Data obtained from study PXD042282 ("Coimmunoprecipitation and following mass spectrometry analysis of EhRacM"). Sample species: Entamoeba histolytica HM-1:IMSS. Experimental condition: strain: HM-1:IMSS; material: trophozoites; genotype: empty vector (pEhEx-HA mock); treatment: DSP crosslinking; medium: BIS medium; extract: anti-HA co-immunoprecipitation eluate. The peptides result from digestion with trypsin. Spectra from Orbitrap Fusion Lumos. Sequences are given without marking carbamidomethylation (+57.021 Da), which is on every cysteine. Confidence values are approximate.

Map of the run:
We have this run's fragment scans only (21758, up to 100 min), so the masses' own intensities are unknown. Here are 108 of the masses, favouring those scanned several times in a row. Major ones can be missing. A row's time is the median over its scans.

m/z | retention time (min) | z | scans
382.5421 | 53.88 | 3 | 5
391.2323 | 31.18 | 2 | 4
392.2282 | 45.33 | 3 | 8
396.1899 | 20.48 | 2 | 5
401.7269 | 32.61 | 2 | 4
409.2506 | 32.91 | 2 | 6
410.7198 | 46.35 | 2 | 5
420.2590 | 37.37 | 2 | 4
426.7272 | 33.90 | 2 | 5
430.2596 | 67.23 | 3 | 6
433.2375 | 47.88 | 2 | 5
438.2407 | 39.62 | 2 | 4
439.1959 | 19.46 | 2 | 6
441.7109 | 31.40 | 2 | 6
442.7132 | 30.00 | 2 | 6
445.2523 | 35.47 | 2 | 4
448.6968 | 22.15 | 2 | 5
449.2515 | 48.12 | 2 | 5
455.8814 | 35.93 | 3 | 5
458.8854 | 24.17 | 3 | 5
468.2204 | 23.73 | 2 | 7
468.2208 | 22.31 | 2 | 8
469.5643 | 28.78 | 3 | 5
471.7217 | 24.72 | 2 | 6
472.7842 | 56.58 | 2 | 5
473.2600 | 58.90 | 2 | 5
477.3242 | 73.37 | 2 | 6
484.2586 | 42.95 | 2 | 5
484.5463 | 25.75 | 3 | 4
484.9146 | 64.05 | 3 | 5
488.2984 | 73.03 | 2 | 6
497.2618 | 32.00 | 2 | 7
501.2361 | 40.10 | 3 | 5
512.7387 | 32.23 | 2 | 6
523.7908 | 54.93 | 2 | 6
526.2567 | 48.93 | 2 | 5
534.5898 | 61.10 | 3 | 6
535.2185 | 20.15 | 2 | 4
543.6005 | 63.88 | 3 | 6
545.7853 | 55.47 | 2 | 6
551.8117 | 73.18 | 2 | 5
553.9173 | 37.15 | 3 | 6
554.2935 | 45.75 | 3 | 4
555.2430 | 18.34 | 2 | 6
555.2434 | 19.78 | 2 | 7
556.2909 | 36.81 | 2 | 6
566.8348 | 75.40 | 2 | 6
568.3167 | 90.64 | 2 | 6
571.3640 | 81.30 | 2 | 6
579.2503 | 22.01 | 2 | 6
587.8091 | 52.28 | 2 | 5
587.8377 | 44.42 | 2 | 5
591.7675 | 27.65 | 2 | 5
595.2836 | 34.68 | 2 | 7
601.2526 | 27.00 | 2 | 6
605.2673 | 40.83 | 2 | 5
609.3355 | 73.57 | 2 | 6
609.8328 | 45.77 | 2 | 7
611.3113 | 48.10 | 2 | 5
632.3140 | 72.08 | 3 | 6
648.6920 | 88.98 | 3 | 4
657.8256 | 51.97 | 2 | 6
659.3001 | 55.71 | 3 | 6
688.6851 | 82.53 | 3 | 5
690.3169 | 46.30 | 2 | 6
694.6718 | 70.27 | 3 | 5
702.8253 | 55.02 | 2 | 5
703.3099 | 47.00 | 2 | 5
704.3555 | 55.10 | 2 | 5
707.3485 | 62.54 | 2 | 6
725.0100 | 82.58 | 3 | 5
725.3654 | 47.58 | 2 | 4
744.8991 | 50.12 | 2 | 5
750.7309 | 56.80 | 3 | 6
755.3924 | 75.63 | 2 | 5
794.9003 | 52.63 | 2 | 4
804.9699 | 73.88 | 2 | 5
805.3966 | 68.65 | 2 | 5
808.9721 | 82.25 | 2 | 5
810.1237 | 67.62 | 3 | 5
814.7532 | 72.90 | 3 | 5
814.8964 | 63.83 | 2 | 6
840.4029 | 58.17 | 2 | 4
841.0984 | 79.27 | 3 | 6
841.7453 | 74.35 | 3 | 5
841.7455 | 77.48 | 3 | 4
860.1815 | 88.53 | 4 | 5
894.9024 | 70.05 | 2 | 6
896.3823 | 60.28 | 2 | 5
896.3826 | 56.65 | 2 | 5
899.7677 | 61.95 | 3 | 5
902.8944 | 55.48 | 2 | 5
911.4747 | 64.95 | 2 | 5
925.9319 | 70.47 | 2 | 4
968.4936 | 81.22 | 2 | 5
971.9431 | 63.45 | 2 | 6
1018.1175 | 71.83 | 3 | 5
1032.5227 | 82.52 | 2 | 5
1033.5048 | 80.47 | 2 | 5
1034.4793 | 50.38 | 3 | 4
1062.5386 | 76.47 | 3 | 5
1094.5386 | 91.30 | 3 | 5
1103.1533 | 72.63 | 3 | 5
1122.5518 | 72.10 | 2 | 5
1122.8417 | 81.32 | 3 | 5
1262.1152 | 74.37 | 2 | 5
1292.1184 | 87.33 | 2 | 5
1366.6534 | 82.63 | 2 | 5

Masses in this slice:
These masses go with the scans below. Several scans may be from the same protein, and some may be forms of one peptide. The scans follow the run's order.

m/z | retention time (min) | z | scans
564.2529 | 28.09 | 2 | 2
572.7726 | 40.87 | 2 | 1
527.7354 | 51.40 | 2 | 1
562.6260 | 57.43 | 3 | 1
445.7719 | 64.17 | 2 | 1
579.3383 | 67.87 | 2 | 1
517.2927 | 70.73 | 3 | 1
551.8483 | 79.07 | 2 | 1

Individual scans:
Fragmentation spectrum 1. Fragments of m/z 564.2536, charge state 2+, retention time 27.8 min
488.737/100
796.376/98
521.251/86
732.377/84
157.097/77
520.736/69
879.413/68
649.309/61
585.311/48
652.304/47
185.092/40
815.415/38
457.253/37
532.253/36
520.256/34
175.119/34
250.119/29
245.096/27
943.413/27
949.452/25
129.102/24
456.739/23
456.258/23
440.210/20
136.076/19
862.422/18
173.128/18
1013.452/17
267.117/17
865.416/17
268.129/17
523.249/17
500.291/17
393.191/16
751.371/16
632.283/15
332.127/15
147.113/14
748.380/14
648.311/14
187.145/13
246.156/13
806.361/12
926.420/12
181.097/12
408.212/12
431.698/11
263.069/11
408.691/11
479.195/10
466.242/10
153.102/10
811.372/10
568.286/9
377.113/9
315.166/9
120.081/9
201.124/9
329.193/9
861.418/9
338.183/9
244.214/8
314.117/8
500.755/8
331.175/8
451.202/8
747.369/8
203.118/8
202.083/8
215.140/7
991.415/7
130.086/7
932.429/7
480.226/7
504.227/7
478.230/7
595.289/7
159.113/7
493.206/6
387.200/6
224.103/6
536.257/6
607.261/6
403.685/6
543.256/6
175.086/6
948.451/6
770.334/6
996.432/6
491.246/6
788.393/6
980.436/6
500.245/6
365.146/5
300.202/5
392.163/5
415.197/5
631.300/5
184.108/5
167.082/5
Assigned peaks: y1 = 175.12, y2 = 246.16, y3 = 393.19, y4 = 521.25, y5 = 649.31, y6 = 796.38, y7 = 943.41, y8(2+) = 520.74, b2 = 185.09, b3 = 332.13, b4 = 479.20, y3-64 = 329.19, y4-64 = 457.25, y4-17 = 504.23, y5-64 = 585.31, y5-17 = 632.28, y6-64 = 732.38, y7-64 = 879.41, y8-64(2+) = 488.74, b2-18 = 167.08, b3-64 = 268.13, b3-18 = 314.12, b4-64 = 415.20, b5-64 = 543.26, a2 = 157.10, a4 = 451.20, precursor-64(2+) = 532.25, internal-PM(+15.99)F = 392.16, Imm-F = 120.08
Proposed peptide: SPM(+15.99)FQQM(+15.99)AR
Probability: 99%
Source protein: Sulfotransferase (EHI_181190, C4M5Z1)

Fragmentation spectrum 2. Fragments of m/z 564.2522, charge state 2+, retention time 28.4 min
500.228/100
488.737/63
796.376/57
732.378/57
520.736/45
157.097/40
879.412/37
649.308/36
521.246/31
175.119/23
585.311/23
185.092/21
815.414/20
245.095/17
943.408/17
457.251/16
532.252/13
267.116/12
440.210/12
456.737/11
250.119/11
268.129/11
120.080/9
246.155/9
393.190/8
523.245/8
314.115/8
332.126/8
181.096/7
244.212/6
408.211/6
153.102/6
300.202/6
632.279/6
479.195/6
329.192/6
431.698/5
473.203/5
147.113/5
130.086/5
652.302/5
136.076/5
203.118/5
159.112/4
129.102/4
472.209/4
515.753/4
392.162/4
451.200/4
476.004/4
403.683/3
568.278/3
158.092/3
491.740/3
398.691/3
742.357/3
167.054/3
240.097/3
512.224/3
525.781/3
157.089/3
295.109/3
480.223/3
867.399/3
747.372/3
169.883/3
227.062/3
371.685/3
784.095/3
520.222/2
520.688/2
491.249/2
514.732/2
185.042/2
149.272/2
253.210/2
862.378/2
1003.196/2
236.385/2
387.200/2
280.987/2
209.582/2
Same precursor as scan 1. Recurring here: that scan's y1, y2, y3, y4, y5, y6, y7 and y8(2+).
Assigned peaks: y1 = 175.12, y2 = 246.16, y3 = 393.19, y4 = 521.25, y5 = 649.31, y6 = 796.38, y6(2+) = 398.69, y7 = 943.41, y7(2+) = 472.21, y8(2+) = 520.74, b2 = 185.09, b3 = 332.13, b4 = 479.20, y1-17 = 158.09, y3-64 = 329.19, y4-64 = 457.25, y5-64 = 585.31, y5-17 = 632.28, y6-64 = 732.38, y7-64 = 879.41, y7-64(2+) = 440.21, y8-64(2+) = 488.74, y8-17(2+) = 512.22, b3-64 = 268.13, b3-18 = 314.12, a2 = 157.10, a4 = 451.20, precursor-64(2+) = 532.25, internal-PM(+15.99)F = 392.16, internal-PM(+15.99)FQ = 520.22, Imm-F = 120.08
Proposed peptide: SPM(+15.99)FQQM(+15.99)AR
Probability: 99%
Source protein: Sulfotransferase (EHI_181190, C4M5Z1)

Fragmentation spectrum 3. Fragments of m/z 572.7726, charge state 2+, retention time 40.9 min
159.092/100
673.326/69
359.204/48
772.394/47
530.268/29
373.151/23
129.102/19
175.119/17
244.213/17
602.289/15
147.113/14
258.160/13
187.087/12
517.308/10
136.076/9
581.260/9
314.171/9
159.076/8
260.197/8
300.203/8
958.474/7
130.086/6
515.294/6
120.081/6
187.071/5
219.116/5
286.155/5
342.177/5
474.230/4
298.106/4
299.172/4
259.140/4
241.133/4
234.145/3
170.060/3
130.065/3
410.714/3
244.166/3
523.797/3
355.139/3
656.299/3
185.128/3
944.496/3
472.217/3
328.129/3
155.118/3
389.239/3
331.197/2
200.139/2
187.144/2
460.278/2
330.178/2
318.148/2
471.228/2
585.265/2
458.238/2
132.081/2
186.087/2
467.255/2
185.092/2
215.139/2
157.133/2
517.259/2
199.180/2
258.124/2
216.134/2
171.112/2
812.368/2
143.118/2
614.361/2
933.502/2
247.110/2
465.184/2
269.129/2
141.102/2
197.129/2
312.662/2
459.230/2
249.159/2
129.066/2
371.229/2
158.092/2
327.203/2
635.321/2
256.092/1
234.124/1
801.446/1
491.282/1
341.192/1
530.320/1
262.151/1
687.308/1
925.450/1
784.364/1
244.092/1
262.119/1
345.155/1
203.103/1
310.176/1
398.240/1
Assigned peaks: y1 = 175.12, y2 = 262.15, y3 = 359.20, y4 = 474.23, y5 = 602.29, y6 = 673.33, y7 = 772.39, y8 = 958.47, b2 = 187.07, b3 = 373.15, b4 = 472.22, y1-17 = 158.09, y3-18 = 341.19, y3-17 = 342.18, y5-17 = 585.27, y6-17 = 656.30, y8-17(2+) = 471.23, b3-18 = 355.14, a2 = 159.08, a3 = 345.16, internal-VA-28 = 143.12, internal-VA = 171.11, internal-PS = 185.09, internal-QD = 244.09, internal-AW = 258.12, internal-WV-28 = 258.16, internal-WV = 286.16, internal-VAQ = 299.17, Imm-W = 159.09
Proposed peptide: DAWVAQDPSR
Probability: 99%
Source protein: Sulfotransferase (EHI_181190, C4M5Z1)

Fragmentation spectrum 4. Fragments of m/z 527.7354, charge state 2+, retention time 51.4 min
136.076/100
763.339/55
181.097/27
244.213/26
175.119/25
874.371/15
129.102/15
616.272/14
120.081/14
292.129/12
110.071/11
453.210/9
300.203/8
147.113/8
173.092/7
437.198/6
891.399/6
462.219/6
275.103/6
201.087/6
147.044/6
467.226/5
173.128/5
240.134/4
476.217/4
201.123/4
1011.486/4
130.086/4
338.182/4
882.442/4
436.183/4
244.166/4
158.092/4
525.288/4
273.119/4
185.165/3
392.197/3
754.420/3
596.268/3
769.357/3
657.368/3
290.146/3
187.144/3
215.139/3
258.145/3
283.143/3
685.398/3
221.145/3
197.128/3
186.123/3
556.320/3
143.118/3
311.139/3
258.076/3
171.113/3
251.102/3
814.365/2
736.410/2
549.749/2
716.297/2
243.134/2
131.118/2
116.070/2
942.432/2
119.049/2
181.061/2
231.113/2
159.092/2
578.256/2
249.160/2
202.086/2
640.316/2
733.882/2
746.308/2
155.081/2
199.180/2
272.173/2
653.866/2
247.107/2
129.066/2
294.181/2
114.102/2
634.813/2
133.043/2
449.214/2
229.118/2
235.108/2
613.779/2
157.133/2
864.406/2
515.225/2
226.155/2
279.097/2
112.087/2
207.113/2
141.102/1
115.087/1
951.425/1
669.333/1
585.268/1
Assigned peaks: y1 = 175.12, y2 = 290.15, y3 = 453.21, y4 = 616.27, y5 = 763.34, y6 = 891.40, b2 = 292.13, y1-17 = 158.09, y2-17 = 273.12, y3-17 = 436.18, y5-17 = 746.31, y6-17 = 874.37, y6-18(2+) = 437.20, b2-17 = 275.10, internal-YD-28 = 251.10, internal-YD = 279.10, internal-FY-28 = 283.14, internal-FY = 311.14, Imm-R-17 = 112.09, Imm-F = 120.08, Imm-Y = 136.08
Proposed peptide: YQFYYDR
Probability: 99%
Source protein: Sulfotransferase (EHI_181190, C4M5Z1)

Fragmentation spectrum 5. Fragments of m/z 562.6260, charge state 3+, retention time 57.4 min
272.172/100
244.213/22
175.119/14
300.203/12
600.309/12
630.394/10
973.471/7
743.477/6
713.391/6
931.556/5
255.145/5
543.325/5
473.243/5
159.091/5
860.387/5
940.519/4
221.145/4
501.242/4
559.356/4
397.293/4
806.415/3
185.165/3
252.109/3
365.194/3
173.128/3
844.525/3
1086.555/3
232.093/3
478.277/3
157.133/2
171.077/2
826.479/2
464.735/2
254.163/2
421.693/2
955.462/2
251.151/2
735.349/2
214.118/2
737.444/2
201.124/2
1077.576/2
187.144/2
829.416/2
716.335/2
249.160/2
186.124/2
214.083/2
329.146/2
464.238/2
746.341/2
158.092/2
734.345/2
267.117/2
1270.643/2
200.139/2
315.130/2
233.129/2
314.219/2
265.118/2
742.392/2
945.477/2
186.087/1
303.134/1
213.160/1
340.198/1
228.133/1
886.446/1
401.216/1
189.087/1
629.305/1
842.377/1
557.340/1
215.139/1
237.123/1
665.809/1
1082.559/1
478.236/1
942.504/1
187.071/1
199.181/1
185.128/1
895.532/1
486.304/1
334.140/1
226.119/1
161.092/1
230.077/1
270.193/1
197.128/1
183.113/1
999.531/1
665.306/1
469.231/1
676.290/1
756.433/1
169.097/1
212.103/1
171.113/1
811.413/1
Assigned peaks: y1 = 175.12, y2 = 272.17, y4 = 501.24, y5 = 600.31, y6 = 713.39, y7 = 826.48, y8 = 940.52, y9 = 1077.58, b3 = 232.09, b7 = 746.34, b8 = 860.39, b9 = 973.47, b10 = 1086.56, y1-17 = 158.09, y2-18 = 254.16, y2-17 = 255.15, b3-18 = 214.08, b4-18 = 315.13, b8-18 = 842.38, b8-18(2+) = 421.69, b9-18 = 955.46, b9-18(2+) = 478.24, a9 = 945.48, internal-ST-28 = 161.09, internal-ST-18 = 171.08, internal-IV-28 = 185.17, internal-VN-28 = 186.12, internal-ST = 189.09, internal-NL-28 = 200.14, internal-IV = 213.16, internal-VN = 214.12, internal-NL = 228.13, internal-ND = 230.08, internal-TY-28 = 237.12, internal-LH = 251.15, internal-HN = 252.11, internal-TY = 265.12, internal-VND = 329.15, internal-LHN = 365.19, internal-LHNL = 478.28
Proposed peptide: SGSTYLHNLIVNDPR
Probability: 99%
Source protein: Sulfotransferase (EHI_181190, C4M5Z1)

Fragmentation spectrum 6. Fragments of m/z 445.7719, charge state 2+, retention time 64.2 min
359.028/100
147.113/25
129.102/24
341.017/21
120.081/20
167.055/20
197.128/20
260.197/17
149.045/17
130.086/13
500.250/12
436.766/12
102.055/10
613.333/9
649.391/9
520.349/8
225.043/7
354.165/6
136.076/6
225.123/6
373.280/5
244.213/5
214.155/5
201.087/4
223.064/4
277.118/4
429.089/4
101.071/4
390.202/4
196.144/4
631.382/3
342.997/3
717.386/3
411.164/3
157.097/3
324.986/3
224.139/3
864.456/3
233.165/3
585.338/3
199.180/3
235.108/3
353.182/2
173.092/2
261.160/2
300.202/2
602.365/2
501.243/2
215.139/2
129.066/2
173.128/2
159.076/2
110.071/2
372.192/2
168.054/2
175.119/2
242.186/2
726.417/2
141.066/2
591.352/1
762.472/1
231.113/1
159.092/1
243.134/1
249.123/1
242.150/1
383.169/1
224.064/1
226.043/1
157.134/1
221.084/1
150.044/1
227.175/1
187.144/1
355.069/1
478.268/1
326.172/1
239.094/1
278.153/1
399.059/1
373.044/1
Assigned peaks: y1 = 147.11, y2 = 260.20, y3 = 373.28, y4 = 520.35, y5 = 649.39, y6 = 762.47, b2 = 242.15, y1-18 = 129.10, y1-17 = 130.09, y2-18 = 242.19, y5-18 = 631.38, b2-18 = 224.14, b2-17 = 225.12, b3-18 = 353.18, b3-17 = 354.17, b4-18 = 500.25, b5-18 = 613.33, b6-18 = 726.42, a1 = 101.07, a2 = 214.16, precursor-18(2+) = 436.77, internal-LEF-18 = 372.19, internal-LEF = 390.20, Imm-E = 102.06, Imm-F = 120.08
Proposed peptide: QLEFIIK
Probability: 99%
Source protein: Sulfotransferase (EHI_181190, C4M5Z1)

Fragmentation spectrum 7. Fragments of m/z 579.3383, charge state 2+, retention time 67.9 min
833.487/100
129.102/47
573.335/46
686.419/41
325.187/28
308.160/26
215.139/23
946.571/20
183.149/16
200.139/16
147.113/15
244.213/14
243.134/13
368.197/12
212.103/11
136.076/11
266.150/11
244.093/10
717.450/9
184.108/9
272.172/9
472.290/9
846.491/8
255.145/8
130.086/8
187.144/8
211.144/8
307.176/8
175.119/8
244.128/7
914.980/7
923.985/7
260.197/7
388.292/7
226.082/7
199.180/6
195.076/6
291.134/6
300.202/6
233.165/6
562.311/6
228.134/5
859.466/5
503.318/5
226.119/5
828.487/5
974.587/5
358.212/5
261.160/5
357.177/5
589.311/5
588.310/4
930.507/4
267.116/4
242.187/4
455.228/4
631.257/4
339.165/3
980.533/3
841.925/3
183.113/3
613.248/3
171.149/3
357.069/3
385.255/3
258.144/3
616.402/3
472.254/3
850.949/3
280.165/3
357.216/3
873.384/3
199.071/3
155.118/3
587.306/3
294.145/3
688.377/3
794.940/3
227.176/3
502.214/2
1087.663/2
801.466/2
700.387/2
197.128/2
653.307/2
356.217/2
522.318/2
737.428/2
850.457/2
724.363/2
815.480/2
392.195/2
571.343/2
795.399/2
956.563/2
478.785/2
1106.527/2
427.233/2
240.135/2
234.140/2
Assigned peaks: y1 = 175.12, y2 = 272.17, y3 = 385.26, y4 = 472.29, y5 = 573.34, y6 = 686.42, y7 = 833.49, y8 = 946.57, y9(2+) = 522.32, b2 = 212.10, b3 = 325.19, b4 = 472.25, y2-17 = 255.15, y7-18 = 815.48, b2-17 = 195.08, b3-18 = 307.18, b3-17 = 308.16, b4-17 = 455.23, a2 = 184.11, internal-PI-28 = 183.15, internal-IT-28 = 187.14, internal-IT-18 = 197.13, internal-PI = 211.14, internal-IT = 215.14, internal-IF-28 = 233.17, internal-IF = 261.16, internal-PIF = 358.21
Proposed peptide: NPIFITSLPR
Probability: 99%
Source protein: Sulfotransferase (EHI_181190, C4M5Z1)

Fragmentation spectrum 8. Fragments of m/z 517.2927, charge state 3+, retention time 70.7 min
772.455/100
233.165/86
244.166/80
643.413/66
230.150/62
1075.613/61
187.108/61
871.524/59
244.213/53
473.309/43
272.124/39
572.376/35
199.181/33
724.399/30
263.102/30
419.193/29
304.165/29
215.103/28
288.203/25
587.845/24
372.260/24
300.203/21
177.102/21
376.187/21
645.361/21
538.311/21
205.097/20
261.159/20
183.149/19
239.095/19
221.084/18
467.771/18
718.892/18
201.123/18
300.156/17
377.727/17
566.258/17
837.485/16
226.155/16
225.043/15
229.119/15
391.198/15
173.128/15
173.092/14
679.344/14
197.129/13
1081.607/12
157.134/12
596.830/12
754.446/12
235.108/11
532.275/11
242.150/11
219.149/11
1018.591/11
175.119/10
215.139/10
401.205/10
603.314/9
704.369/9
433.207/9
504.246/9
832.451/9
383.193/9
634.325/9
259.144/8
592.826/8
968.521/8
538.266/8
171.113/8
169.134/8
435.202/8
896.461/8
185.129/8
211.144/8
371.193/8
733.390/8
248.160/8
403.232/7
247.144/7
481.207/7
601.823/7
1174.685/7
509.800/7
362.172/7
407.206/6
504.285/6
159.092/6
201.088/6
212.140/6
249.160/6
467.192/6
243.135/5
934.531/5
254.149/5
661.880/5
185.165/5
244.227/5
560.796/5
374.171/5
Assigned peaks: y2 = 244.17, y3 = 372.26, y4 = 473.31, y5 = 572.38, y6 = 643.41, y7 = 772.46, y8 = 871.52, y9 = 1018.59, y9(2+) = 509.80, y10 = 1075.61, y10(2+) = 538.31, y11 = 1174.69, y11(2+) = 587.85, y12(2+) = 645.36, y13(2+) = 718.89, b2 = 261.16, b3 = 376.19, b5 = 532.28, b6 = 679.34, y2-18 = 226.16, y7-18 = 754.45, y7-18(2+) = 377.73, a2 = 233.17, a5 = 504.29, internal-AV = 171.11, internal-EA-28 = 173.09, internal-VT-28 = 173.13, internal-GF-28 = 177.10, internal-DV-28 = 187.11, internal-EA = 201.09, internal-VT = 201.12, internal-GF = 205.10, internal-TK-18 = 212.14, internal-DV = 215.10, internal-FV-28 = 219.15, internal-VE = 229.12, internal-TK = 230.15, internal-FD-28 = 235.11, internal-FV = 247.14, internal-FD = 263.10, internal-DVG = 272.12, internal-VEA = 300.16, internal-VGF = 304.17, internal-FDV = 362.17, internal-EAVT = 401.21, internal-VGFV = 403.23, internal-FDVG = 419.19, internal-GFVE = 433.21
Proposed peptide: IFDVGFVEAVTKPK
Probability: 99%
Source protein: Sulfotransferase (EHI_181190, C4M5Z1)

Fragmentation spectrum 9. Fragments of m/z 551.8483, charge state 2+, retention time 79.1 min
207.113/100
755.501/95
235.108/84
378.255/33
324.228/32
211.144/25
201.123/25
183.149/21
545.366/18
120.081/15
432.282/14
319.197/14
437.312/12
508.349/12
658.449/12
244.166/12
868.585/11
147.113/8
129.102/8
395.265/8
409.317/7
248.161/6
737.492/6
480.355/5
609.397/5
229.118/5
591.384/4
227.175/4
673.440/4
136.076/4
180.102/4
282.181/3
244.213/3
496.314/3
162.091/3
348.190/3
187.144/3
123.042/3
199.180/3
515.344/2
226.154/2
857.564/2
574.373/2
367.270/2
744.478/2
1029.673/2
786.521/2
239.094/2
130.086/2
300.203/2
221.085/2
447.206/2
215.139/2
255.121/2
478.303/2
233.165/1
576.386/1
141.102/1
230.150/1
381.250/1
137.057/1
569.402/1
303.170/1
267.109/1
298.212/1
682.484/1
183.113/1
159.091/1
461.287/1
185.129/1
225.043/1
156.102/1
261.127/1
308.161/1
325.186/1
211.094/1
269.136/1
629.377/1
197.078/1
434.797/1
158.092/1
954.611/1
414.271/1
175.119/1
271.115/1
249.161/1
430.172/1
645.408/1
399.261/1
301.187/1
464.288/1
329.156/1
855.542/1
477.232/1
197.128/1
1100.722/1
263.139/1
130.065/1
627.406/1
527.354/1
Assigned peaks: y1 = 147.11, y2 = 248.16, y3 = 319.20, y4 = 432.28, y5 = 545.37, y6 = 658.45, y7 = 755.50, y7(2+) = 378.26, y8 = 868.59, y8(2+) = 434.80, b2 = 235.11, b3 = 348.19, y1-18 = 129.10, y1-17 = 130.09, y2-18 = 230.15, y3-18 = 301.19, y4-18 = 414.27, y5-18 = 527.35, y7-18 = 737.49, a2 = 207.11, internal-IP-28 = 183.15, internal-IA = 185.13, internal-LL-28 = 199.18, internal-IP = 211.14, internal-LL = 227.18, internal-LIA = 298.21, internal-IPL = 324.23, internal-LIAT = 399.26, internal-IPLL = 437.31, internal-PLLIA = 508.35, internal-PLLIAT = 609.40, Imm-F = 120.08
Proposed peptide: SFIPLLIATK
Probability: 99%
Source protein: Sulfotransferase (EHI_181190, C4M5Z1)

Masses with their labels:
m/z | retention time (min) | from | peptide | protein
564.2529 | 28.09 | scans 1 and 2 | SPM(+15.99)FQQM(+15.99)AR | Sulfotransferase (C4M5Z1)
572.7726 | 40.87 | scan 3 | DAWVAQDPSR | Sulfotransferase (C4M5Z1)
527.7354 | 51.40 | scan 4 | YQFYYDR | Sulfotransferase (C4M5Z1)
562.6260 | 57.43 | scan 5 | SGSTYLHNLIVNDPR | Sulfotransferase (C4M5Z1)
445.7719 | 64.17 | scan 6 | QLEFIIK | Sulfotransferase (C4M5Z1)
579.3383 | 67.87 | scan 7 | NPIFITSLPR | Sulfotransferase (C4M5Z1)
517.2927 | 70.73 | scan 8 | IFDVGFVEAVTKPK | Sulfotransferase (C4M5Z1)
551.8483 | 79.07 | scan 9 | SFIPLLIATK | Sulfotransferase (C4M5Z1)

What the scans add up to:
- Scans 1, 2, 3, 4, 5, 6, 7, 8 and 9: 8 peptides of Sulfotransferase (EHI_181190, C4M5Z1). These scans cover residues 92-100, 130-154, 308-317, 352-361, 365-378, 399-405 and 434-440 of its 452 residues.